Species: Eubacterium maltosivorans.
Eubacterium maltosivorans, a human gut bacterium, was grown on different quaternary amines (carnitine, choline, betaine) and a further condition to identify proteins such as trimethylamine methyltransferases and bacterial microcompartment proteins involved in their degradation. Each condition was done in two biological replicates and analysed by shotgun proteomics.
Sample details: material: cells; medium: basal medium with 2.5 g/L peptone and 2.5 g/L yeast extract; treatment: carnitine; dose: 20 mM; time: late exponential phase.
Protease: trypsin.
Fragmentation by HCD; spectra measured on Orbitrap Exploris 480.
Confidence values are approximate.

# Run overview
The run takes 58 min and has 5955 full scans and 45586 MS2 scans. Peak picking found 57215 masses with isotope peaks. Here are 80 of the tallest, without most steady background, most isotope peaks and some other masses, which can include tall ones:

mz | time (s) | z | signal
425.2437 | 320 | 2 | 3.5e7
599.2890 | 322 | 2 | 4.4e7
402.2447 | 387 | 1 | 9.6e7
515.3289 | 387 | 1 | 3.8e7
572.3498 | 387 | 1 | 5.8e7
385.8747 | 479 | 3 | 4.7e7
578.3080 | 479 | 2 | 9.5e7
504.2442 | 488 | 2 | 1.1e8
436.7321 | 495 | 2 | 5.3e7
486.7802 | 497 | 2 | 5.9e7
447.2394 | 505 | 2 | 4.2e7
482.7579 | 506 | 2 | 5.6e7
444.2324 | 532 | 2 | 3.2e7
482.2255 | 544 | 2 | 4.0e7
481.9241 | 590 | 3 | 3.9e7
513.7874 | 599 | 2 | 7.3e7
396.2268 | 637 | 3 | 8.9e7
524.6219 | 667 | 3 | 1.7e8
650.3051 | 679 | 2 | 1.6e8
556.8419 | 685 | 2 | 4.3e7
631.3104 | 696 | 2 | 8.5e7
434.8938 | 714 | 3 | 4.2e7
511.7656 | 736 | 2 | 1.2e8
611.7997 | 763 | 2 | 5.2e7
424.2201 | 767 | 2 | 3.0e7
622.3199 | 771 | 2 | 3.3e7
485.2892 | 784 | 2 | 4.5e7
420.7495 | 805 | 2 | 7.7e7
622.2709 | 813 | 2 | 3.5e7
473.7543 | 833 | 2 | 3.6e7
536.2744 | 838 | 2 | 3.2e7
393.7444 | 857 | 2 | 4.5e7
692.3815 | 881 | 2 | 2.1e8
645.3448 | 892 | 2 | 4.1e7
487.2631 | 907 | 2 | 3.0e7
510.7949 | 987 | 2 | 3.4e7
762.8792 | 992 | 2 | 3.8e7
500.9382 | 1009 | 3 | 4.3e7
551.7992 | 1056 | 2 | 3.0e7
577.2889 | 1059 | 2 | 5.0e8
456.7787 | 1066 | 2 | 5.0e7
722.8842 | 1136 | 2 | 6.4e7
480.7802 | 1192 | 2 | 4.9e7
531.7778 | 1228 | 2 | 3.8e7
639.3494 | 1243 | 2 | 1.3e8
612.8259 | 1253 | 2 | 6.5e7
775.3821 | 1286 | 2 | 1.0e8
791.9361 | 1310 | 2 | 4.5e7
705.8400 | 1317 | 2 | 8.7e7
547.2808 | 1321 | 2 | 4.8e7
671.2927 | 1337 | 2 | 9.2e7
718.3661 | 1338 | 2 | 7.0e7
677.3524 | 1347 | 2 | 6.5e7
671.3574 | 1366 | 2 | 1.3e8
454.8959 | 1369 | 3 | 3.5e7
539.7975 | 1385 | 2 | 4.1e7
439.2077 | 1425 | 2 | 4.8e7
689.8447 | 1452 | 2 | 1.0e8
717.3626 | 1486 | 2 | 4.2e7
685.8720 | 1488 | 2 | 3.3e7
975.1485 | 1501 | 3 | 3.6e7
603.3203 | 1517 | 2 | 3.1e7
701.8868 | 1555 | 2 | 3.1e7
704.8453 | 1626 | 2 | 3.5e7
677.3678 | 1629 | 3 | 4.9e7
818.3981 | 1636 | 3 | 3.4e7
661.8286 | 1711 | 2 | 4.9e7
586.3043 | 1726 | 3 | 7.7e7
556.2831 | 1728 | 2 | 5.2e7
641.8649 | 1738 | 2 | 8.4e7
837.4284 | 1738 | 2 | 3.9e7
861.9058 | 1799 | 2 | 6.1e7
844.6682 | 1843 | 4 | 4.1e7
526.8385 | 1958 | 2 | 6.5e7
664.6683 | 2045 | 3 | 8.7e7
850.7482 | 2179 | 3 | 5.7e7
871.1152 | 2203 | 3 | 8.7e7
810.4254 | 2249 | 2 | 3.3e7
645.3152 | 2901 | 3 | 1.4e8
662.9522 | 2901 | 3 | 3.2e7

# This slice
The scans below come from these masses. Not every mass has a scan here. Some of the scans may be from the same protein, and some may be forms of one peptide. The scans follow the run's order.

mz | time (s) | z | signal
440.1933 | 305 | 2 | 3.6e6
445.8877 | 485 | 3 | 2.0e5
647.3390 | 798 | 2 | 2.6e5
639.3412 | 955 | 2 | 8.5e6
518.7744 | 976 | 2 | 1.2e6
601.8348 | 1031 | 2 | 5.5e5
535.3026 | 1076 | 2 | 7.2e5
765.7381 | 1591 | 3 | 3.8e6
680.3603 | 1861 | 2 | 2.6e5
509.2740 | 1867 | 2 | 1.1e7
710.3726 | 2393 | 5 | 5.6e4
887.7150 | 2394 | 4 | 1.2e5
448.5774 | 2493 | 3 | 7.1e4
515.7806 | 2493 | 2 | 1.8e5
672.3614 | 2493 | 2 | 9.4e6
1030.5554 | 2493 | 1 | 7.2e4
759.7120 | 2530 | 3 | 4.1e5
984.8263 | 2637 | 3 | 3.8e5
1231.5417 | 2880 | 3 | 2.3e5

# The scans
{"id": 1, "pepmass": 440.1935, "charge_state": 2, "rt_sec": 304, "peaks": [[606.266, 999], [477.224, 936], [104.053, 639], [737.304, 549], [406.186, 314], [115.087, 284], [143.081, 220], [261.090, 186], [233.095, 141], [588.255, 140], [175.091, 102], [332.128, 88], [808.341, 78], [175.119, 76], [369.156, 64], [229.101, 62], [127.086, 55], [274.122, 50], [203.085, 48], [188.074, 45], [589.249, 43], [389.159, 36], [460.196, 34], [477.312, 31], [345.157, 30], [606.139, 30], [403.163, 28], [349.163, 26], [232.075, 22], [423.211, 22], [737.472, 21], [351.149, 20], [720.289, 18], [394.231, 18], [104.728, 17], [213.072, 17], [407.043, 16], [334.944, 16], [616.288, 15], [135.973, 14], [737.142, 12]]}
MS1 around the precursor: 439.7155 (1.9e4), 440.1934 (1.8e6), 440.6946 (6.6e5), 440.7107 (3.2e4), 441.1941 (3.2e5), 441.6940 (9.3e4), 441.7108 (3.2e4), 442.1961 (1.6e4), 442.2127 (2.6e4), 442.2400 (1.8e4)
Ion assignments: 104.053 = imm. M, 115.087 = a2, 143.081 = b2, 175.091 = internal-AM-CO, 175.119 = y1, 203.085 = internal-AM, 232.075 = internal-GC(pam), 233.095 = internal-ME-CO, 261.090 = internal-ME, 274.122 = b3, 332.128 = internal-AME, 349.163 = y2, 369.156 = y6^2, 389.159 = y3-NH3, 403.163 = b4, 406.186 = y3, 460.196 = y4-NH3, 477.224 = y4, 588.255 = y5-H2O, 606.266 = y5, 737.304 = y6, 808.341 = y7
Candidate peptides:
- AAMEAGC(pam)R (90%)
From: 3-methyl-2-oxobutanoate dehydrogenase subunit VorB (CPZ25_019420, A0A4P9CEP2)

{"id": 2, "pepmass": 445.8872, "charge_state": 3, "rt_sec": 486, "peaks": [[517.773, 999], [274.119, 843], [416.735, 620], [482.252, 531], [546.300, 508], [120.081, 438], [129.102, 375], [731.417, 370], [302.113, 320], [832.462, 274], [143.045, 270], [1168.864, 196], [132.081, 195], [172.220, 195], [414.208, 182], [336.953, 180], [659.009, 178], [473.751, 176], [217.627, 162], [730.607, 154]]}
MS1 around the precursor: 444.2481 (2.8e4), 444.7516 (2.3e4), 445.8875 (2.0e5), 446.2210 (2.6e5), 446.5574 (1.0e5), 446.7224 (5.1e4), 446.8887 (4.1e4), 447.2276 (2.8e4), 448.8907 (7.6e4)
Ion assignments: 274.119 = a2, 302.113 = b2, 416.735 = y8^2, 482.252 = y9^2, 517.773 = y10^2, 546.300 = y5, 731.417 = y7, 832.462 = y8
Candidate peptides:
- DWAMTGKGKGER (90%)
From: 3-methyl-2-oxobutanoate dehydrogenase subunit VorB (CPZ25_019420, A0A4P9CEP2)

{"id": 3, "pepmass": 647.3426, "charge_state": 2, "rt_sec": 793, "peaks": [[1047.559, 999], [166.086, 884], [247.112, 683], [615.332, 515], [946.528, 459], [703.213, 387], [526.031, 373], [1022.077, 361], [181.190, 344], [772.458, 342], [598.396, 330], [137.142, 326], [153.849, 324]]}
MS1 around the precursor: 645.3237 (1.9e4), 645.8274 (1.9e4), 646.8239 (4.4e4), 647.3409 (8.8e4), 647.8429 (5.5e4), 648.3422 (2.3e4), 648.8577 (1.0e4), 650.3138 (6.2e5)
Ion assignments: 247.112 = b2, 598.396 = y6, 772.458 = y8, 946.528 = y10, 1047.559 = y11
Candidate peptides:
- VM(ox)TSSSSPGIALK (90%)
From: 3-methyl-2-oxobutanoate dehydrogenase subunit VorB (CPZ25_019420, A0A4P9CEP2)

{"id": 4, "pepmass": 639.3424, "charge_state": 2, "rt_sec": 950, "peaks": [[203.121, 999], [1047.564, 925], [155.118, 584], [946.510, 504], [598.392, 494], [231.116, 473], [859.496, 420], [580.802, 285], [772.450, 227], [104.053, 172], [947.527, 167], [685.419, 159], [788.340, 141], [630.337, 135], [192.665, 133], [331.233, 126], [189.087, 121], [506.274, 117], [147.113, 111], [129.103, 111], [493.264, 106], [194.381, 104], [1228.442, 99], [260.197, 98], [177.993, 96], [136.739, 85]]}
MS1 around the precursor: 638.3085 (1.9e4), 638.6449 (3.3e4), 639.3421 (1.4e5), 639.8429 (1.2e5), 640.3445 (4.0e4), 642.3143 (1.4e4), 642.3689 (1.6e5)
Against scan 3, this peptide measures about 16.00 Da lighter. Shared peaks include that scan's y6, y8, y10 and y11. Shifted by that mass: that scan's b2 to 231.116.
Ion assignments: 104.053 = imm. M, 129.103 = y1-H2O, 147.113 = y1, 189.087 = internal-TS, 203.121 = a2, 231.116 = b2, 260.197 = y2, 331.233 = y3, 580.802 = y12-H2O^2, 598.392 = y6, 630.337 = precursor-H2O^2, 685.419 = y7, 772.450 = y8, 859.496 = y9, 946.510 = y10, 1047.564 = y11
Candidate peptides:
- VMTSSSSPGIALK (99%)
From: 3-methyl-2-oxobutanoate dehydrogenase subunit VorB (CPZ25_019420, A0A4P9CEP2)

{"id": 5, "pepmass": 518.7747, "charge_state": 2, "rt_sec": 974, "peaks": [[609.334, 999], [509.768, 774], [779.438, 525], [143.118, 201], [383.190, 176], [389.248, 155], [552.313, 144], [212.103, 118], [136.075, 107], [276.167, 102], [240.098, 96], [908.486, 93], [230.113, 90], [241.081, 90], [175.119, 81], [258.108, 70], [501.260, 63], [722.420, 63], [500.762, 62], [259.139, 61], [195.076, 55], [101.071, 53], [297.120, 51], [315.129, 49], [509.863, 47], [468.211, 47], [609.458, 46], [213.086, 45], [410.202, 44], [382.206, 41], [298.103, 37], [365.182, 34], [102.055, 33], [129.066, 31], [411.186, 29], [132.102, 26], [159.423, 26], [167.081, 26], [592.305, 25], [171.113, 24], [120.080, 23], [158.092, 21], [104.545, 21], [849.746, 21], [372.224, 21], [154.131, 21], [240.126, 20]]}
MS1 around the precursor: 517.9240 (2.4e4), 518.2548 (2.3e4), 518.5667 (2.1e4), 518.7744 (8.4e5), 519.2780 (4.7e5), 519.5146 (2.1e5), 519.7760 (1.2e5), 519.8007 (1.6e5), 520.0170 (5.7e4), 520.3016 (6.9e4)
Ion assignments: 101.071 = a1, 102.055 = imm. E, 136.075 = imm. Y, 143.118 = internal-GI-CO, 158.092 = y1-NH3, 171.113 = internal-GI, 175.119 = y1, 230.113 = a2, 240.098 = b2-H2O, 241.081 = b2-NH3, 258.108 = b2, 259.139 = y2-NH3, 276.167 = y2, 297.120 = b3-H2O, 298.103 = b3-NH3, 315.129 = b3, 372.224 = y3-NH3, 389.248 = y3, 410.202 = b4-H2O, 411.186 = b4-NH3, 468.211 = b5-NH3, 509.768 = precursor-H2O^2, 552.313 = y4, 592.305 = y5-NH3, 609.334 = y5, 722.420 = y6, 779.438 = y7, 908.486 = y8
Candidate peptides:
- QEGIGYITR (99%)
From: 3-methyl-2-oxobutanoate dehydrogenase subunit VorB (CPZ25_019420, A0A4P9CEP2)

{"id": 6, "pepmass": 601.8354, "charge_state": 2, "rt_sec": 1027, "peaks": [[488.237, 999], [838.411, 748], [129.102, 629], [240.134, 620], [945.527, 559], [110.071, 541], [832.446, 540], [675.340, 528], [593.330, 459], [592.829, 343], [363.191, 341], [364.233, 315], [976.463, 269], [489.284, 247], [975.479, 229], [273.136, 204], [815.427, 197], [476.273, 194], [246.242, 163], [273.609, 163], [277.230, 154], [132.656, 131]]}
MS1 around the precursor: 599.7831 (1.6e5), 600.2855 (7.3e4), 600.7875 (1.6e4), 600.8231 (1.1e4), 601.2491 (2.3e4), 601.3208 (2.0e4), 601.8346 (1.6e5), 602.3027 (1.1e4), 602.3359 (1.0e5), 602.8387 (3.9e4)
Ion assignments: 129.102 = y1-H2O, 240.134 = b2-H2O, 363.191 = y3, 476.273 = y4, 592.829 = precursor-H2O^2, 593.330 = precursor-NH3^2, 815.427 = y7-NH3, 832.446 = y7, 945.527 = y8
Candidate peptides:
- EKLNEILSEK (90%)
From: ATP-dependent Clp protease proteolytic subunit (clpP, A0A4P9CDD2)

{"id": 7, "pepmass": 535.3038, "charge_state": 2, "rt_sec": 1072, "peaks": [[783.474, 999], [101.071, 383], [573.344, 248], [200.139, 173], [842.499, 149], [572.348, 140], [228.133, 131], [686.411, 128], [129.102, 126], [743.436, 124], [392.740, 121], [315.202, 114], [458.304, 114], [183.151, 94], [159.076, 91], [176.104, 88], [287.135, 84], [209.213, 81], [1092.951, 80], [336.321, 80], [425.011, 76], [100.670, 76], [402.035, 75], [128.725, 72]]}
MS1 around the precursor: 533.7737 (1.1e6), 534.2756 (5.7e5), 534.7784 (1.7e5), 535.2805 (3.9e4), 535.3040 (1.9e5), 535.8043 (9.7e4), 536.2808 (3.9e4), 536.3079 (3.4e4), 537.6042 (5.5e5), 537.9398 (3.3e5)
Ion assignments: 101.071 = imm. Q, 159.076 = b2, 287.135 = b3, 458.304 = y4, 573.344 = y5, 686.411 = y6, 783.474 = y7
Candidate peptides:
- TGQPIDVIAR (99%)
From: ATP-dependent Clp protease proteolytic subunit (clpP, A0A4P9CDD2)

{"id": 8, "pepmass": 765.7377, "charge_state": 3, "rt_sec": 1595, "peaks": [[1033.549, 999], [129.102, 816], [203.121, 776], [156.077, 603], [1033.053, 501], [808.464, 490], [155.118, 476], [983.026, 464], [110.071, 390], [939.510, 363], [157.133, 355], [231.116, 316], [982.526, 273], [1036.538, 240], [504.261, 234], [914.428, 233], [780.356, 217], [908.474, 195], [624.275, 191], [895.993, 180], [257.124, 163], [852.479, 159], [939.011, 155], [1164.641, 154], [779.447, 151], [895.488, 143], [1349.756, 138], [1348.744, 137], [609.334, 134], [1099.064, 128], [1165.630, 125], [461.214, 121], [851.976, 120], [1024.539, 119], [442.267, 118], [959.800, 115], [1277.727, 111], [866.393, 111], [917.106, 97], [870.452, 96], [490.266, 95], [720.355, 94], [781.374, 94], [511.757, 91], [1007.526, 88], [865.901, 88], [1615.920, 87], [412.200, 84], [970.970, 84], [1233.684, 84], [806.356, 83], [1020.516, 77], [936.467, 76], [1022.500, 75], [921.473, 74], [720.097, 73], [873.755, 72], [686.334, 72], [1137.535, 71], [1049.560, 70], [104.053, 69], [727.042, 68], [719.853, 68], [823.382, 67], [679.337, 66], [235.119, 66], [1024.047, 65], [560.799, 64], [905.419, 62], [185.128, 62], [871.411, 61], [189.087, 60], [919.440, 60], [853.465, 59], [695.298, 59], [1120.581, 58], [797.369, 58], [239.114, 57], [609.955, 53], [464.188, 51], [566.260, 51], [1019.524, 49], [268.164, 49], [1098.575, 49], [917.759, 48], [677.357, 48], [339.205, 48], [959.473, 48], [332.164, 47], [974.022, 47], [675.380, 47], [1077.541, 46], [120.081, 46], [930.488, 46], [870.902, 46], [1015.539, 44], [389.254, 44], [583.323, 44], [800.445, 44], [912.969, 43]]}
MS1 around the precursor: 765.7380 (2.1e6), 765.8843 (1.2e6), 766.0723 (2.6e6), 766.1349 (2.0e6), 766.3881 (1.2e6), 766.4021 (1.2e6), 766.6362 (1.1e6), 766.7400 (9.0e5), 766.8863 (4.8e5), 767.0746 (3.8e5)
Compared with scan 4, this peptide measures about 1017.52 Da heavier. Recurring here: scan 4's b2. Moved by the same mass: that scan's y1 to 1164.641 (y10 here), y2 to 1277.727 (y11 here), y3 to 1348.744 (y12 here), y6 to 1615.920 (y15 here).
Ion assignments: 104.053 = imm. M, 203.121 = a2, 231.116 = b2, 268.164 = internal-PGI, 332.164 = b3, 339.205 = internal-PGIA, 389.254 = y3, 609.334 = y5, 779.447 = y7, 808.464 = y15^2, 851.976 = y16^2, 852.479 = y16^2 isotope, 895.488 = y17^2, 895.993 = y17^2 isotope, 908.474 = y8, 930.488 = y18-NH3^2, 939.011 = y18^2, 974.022 = y19-NH3^2, 982.526 = y19^2, 983.026 = y19^2 isotope, 1019.524 = y9-NH3, 1024.047 = y20-H2O^2, 1024.539 = y20-NH3^2, 1033.053 = y20^2, 1033.549 = y20^2 isotope, 1036.538 = y9, 1098.575 = y21^2, 1164.641 = y10, 1277.727 = y11, 1348.744 = y12, 1349.756 = y12 isotope, 1615.920 = y15
Candidate peptides:
- VMTSSSSPGIALKQEGIGYITR (99%)
From: 3-methyl-2-oxobutanoate dehydrogenase subunit VorB (CPZ25_019420, A0A4P9CEP2)
Probably co-isolated: AIKELDEAHILPHGGDQVNNKGVYGFTH, 4+, precursor 765.64. Ions: 156.077 = y1, 185.128 = b2, 257.124 = y2, 442.267 = b4, 461.214 = y4, 624.275 = y5, 870.452 = b8, 1022.500 = y9, 1233.684 = b11

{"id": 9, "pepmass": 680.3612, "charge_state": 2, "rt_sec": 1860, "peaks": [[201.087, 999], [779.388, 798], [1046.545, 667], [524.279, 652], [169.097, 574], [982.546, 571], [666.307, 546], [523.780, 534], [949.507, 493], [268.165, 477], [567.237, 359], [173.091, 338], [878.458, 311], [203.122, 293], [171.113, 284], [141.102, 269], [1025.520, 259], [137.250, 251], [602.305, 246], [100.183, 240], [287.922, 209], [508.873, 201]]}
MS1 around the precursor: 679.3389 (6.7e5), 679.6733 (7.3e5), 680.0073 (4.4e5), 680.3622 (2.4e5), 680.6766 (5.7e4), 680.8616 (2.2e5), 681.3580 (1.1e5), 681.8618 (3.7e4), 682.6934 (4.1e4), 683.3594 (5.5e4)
Ion assignments: 141.102 = internal-PA-CO, 169.097 = internal-PA, 171.113 = internal-AV, 173.091 = a2, 201.087 = b2, 268.165 = internal-PAV, 523.780 = y9^2, 524.279 = y9^2 isotope, 567.237 = y4, 602.305 = y5-CH4SO, 666.307 = y5, 779.388 = y6, 878.458 = y7, 982.546 = y9-CH4SO, 1046.545 = y9
Candidate peptides:
- AELPAVIVNMM(ox)R (50%)
- AELPAVIVNM(ox)MR (45%)
From: 3-methyl-2-oxobutanoate dehydrogenase subunit VorB (CPZ25_019420, A0A4P9CEP2)

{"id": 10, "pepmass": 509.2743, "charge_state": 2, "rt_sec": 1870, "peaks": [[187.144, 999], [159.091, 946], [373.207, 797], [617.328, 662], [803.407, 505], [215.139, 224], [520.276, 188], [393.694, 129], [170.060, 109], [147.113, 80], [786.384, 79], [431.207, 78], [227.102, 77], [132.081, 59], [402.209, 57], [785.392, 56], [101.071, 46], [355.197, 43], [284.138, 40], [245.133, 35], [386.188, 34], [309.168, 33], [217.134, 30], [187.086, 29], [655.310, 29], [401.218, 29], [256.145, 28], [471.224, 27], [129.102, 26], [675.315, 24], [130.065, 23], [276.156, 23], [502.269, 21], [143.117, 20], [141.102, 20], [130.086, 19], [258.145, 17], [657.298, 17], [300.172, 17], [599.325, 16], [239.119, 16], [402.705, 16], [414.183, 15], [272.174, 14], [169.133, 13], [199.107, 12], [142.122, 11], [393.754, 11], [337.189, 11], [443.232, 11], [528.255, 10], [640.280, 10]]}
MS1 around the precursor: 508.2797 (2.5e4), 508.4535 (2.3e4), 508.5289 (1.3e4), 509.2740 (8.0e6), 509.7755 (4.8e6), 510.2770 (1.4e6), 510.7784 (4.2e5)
Ion assignments: 129.102 = y1-H2O, 130.086 = y1-NH3, 147.113 = y1, 159.091 = imm. W, 187.144 = a2, 199.107 = internal-PE-CO, 215.139 = b2, 227.102 = internal-PE, 256.145 = internal-WP-CO, 258.145 = y2-H2O, 272.174 = internal-LW-CO, 276.156 = y2, 284.138 = internal-WP, 300.172 = internal-LW, 309.168 = y5^2, 355.197 = y3-H2O, 373.207 = y3, 393.694 = y6-NH3^2, 401.218 = b3, 402.209 = y6^2, 431.207 = internal-WPF, 471.224 = internal-PFPE, 502.269 = y4-H2O, 520.276 = y4, 617.328 = y5, 785.392 = y6-H2O, 786.384 = y6-NH3, 803.407 = y6
Candidate peptides:
- TLWPFPEK (99%)
From: 3-methyl-2-oxobutanoate dehydrogenase subunit VorB (CPZ25_019420, A0A4P9CEP2)

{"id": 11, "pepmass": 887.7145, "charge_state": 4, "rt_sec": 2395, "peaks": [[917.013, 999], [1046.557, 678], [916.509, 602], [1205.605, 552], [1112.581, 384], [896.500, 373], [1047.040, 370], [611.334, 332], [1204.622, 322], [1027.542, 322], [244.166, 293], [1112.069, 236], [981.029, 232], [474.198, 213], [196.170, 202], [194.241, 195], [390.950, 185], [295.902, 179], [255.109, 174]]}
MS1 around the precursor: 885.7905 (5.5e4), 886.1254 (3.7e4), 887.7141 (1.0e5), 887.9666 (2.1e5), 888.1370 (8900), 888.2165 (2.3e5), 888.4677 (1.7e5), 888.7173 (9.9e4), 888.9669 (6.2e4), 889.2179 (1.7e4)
Ion assignments: 244.166 = y2, 611.334 = y15^3, 896.500 = b9, 916.509 = y15^2, 917.013 = y15^2 isotope, 981.029 = y16^2, 1027.542 = b10, 1046.557 = y17^2, 1112.069 = y18^2, 1112.581 = y18^2 isotope, 1204.622 = y20^2
Candidate peptides:
- TPVIILSDGMIGQMMEPVEFNYRPSKELKPK (90%)
From: 3-methyl-2-oxobutanoate dehydrogenase subunit VorB (CPZ25_019420, A0A4P9CEP2)

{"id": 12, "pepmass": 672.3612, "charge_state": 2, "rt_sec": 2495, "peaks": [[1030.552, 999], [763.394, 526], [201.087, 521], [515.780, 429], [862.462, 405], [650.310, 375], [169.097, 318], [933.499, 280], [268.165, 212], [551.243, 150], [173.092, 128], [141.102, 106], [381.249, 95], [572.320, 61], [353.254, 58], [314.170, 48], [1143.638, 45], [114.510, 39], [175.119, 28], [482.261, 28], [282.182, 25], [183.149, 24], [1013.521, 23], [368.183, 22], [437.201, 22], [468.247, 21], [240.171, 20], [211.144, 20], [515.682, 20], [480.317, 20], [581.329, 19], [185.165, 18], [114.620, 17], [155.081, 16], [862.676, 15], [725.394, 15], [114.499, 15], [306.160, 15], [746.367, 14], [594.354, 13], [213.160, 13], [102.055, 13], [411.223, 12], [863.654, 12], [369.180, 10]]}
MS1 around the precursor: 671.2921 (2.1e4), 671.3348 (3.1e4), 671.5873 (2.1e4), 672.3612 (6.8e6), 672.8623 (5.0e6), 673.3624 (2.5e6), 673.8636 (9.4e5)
Ion assignments: 102.055 = imm. E, 141.102 = internal-PA-CO, 169.097 = internal-PA, 173.092 = a2, 175.119 = y1, 183.149 = internal-LP-CO, 185.165 = internal-VI-CO, 201.087 = b2, 211.144 = internal-LP, 213.160 = internal-VI, 268.165 = internal-PAV, 282.182 = internal-LPA, 306.160 = y2, 314.170 = b3, 381.249 = internal-LPAV, 411.223 = b4, 437.201 = y3, 480.317 = internal-PAVIV, 482.261 = b5, 515.780 = y9^2, 551.243 = y4, 572.320 = y10^2, 581.329 = b6, 650.310 = y5, 746.367 = y6-NH3, 763.394 = y6, 862.462 = y7, 933.499 = y8, 1013.521 = y9-NH3, 1030.552 = y9, 1143.638 = y10
Candidate peptides:
- AELPAVIVNMMR (99%)
From: 3-methyl-2-oxobutanoate dehydrogenase subunit VorB (CPZ25_019420, A0A4P9CEP2)

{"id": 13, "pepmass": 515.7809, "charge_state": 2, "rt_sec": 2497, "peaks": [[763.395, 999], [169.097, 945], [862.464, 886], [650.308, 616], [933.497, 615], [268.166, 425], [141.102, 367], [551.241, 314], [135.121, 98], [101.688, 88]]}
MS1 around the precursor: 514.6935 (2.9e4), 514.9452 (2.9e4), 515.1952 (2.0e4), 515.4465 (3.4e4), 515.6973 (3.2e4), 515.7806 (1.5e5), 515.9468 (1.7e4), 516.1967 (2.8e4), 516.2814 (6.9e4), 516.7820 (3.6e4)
Against scan 12, the neutral mass is about 313.16 Da lighter. The two peak together, so the shorter may have broken off the longer in the ion source. Recurring here: scan 12's y4, y5, y6, y7 and y8. Shifted by that mass: scan 12's b5 to 169.097 (b2 here), b6 to 268.166 (b3 here).
Ion assignments: 141.102 = a2, 169.097 = b2, 268.166 = b3, 551.241 = y4, 650.308 = y5, 763.395 = y6, 862.464 = y7, 933.497 = y8
Candidate peptides:
- PAVIVNMMR (99%)
From: 3-methyl-2-oxobutanoate dehydrogenase subunit VorB (CPZ25_019420, A0A4P9CEP2)

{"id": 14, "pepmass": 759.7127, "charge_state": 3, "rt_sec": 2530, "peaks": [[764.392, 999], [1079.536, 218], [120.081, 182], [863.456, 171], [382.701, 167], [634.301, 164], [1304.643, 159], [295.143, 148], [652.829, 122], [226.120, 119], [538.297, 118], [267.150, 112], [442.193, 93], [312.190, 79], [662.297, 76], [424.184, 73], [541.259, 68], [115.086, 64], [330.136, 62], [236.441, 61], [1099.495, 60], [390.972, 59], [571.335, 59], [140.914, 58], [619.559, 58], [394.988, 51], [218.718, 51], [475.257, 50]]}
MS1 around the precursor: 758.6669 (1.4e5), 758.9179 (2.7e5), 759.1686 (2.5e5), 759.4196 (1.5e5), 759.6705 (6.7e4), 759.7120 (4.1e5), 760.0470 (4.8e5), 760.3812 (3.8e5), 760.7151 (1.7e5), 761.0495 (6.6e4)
Ion assignments: 120.081 = imm. F, 226.120 = internal-PQ, 267.150 = a2, 295.143 = b2, 312.190 = internal-PIT, 382.701 = y6^2, 442.193 = internal-PQSE, 475.257 = internal-YPIT, 538.297 = y4, 541.259 = internal-PQSEV, 634.301 = a5, 652.829 = y11^2, 662.297 = b5, 764.392 = y6, 863.456 = y7, 1079.536 = y9, 1304.643 = y11
Candidate peptides:
- FFFGYPITPQSEVPEYLSR (90%)
From: 3-methyl-2-oxobutanoate dehydrogenase subunit VorB (CPZ25_019420, A0A4P9CEP2)

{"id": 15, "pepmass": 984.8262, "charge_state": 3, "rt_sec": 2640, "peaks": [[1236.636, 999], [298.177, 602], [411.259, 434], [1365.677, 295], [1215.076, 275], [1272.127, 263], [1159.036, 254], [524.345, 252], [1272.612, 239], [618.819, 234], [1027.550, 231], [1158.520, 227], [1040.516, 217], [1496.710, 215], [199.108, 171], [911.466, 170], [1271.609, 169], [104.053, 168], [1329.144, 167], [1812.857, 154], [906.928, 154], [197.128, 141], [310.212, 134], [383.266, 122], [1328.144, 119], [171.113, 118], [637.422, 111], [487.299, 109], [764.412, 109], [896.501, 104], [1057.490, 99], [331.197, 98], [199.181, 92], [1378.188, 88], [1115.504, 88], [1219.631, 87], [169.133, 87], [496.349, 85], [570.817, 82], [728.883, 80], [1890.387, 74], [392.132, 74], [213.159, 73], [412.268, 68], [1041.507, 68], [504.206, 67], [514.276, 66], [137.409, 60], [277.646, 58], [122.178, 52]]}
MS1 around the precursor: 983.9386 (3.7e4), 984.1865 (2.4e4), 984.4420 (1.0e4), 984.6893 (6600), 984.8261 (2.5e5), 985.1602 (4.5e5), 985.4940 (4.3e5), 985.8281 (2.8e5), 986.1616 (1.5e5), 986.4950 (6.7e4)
Against scan 11, the neutral mass is about 595.37 Da lighter. Shared peaks include scan 11's b9 and b10. Shifted by that mass, divided by the ion's charge: that scan's y15^2 to 618.819 (y10^2 here), y20^2 to 906.928 (y15^2 here).
Ion assignments: 104.053 = imm. M, 169.133 = internal-PV-CO, 171.113 = a2, 197.128 = internal-PV, 199.108 = b2, 213.159 = internal-VI, 298.177 = b3, 310.212 = internal-PVI, 331.197 = y3, 383.266 = a4, 392.132 = internal-MME, 411.259 = b4, 487.299 = y4, 496.349 = a5, 524.345 = b5, 618.819 = y10^2, 637.422 = b6, 764.412 = y6, 896.501 = b9, 906.928 = y15^2, 911.466 = y7, 1027.550 = b10, 1040.516 = y8, 1057.490 = y18^2, 1158.520 = y20^2, 1215.076 = y21^2, 1219.631 = y10-NH3, 1236.636 = y10, 1271.609 = y22^2, 1328.144 = y23^2, 1365.677 = y11, 1496.710 = y12, 1812.857 = y15
Candidate peptides:
- TPVIILSDGMIGQMMEPVEFNYRPSK (98%)
From: 3-methyl-2-oxobutanoate dehydrogenase subunit VorB (CPZ25_019420, A0A4P9CEP2)

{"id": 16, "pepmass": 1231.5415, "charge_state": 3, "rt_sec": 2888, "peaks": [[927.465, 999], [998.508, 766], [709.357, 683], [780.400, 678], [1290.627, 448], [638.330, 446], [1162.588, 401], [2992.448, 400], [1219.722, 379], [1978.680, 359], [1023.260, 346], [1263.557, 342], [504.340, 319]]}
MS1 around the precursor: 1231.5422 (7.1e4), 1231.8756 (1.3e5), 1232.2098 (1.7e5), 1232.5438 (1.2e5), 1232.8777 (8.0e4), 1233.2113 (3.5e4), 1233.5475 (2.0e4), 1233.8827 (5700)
Ion assignments: 638.330 = y6, 709.357 = y7, 780.400 = y8, 927.465 = y9, 998.508 = y10, 1290.627 = y12
Candidate peptides:
- KYEQIQESEQQAESFMMEDAEYAFAAYGTAAR (60%)
From: 3-methyl-2-oxobutanoate dehydrogenase subunit VorB (CPZ25_019420, A0A4P9CEP2), if the peptide is right

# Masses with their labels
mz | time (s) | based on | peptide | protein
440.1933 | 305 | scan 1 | AAMEAGC(pam)R | 3-methyl-2-oxobutanoate dehydrogenase subunit VorB (A0A4P9CEP2)
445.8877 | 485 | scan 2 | DWAMTGKGKGER | 3-methyl-2-oxobutanoate dehydrogenase subunit VorB (A0A4P9CEP2)
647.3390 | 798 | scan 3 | VM(ox)TSSSSPGIALK | 3-methyl-2-oxobutanoate dehydrogenase subunit VorB (A0A4P9CEP2)
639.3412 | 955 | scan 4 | VMTSSSSPGIALK | 3-methyl-2-oxobutanoate dehydrogenase subunit VorB (A0A4P9CEP2)
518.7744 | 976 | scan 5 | QEGIGYITR | 3-methyl-2-oxobutanoate dehydrogenase subunit VorB (A0A4P9CEP2)
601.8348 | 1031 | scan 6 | EKLNEILSEK | clpP
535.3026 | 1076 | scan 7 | TGQPIDVIAR | clpP
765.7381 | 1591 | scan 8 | VMTSSSSPGIALKQEGIGYITR | 3-methyl-2-oxobutanoate dehydrogenase subunit VorB (A0A4P9CEP2)
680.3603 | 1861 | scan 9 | AELPAVIVNMM(ox)R (site uncertain) | 3-methyl-2-oxobutanoate dehydrogenase subunit VorB (A0A4P9CEP2)
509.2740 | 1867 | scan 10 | TLWPFPEK | 3-methyl-2-oxobutanoate dehydrogenase subunit VorB (A0A4P9CEP2)
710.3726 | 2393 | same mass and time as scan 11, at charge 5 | TPVIILSDGMIGQMMEPVEFNYRPSKELKPK | 3-methyl-2-oxobutanoate dehydrogenase subunit VorB (A0A4P9CEP2)
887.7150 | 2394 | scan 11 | TPVIILSDGMIGQMMEPVEFNYRPSKELKPK | 3-methyl-2-oxobutanoate dehydrogenase subunit VorB (A0A4P9CEP2)
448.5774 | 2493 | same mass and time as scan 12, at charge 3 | AELPAVIVNMMR | 3-methyl-2-oxobutanoate dehydrogenase subunit VorB (A0A4P9CEP2)
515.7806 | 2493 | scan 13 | PAVIVNMMR | 3-methyl-2-oxobutanoate dehydrogenase subunit VorB (A0A4P9CEP2)
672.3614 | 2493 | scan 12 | AELPAVIVNMMR | 3-methyl-2-oxobutanoate dehydrogenase subunit VorB (A0A4P9CEP2)
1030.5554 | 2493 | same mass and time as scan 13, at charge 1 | PAVIVNMMR | 3-methyl-2-oxobutanoate dehydrogenase subunit VorB (A0A4P9CEP2)
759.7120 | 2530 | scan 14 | FFFGYPITPQSEVPEYLSR | 3-methyl-2-oxobutanoate dehydrogenase subunit VorB (A0A4P9CEP2)
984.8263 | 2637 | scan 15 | TPVIILSDGMIGQMMEPVEFNYRPSK | 3-methyl-2-oxobutanoate dehydrogenase subunit VorB (A0A4P9CEP2)
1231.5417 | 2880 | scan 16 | KYEQIQESEQQAESFMMEDAEYAFAAYGTAAR (uncertain) | 3-methyl-2-oxobutanoate dehydrogenase subunit VorB (A0A4P9CEP2), if the peptide is right

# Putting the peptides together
- Scans 1, 2, 3, 4, 5, 8, 9, 10, 11, 12, 13, 14 and 15: 11 peptides of 3-methyl-2-oxobutanoate dehydrogenase subunit VorB (CPZ25_019420, A0A4P9CEP2). These scans cover residues 15-41, 73-106, 162-204 and 281-288 of its 355 residues. Scan 16 may belong here too.
- Scans 6 and 7: 2 peptides of ATP-dependent Clp protease proteolytic subunit (clpP, A0A4P9CDD2). These scans cover residues 148-167 of its 193 residues.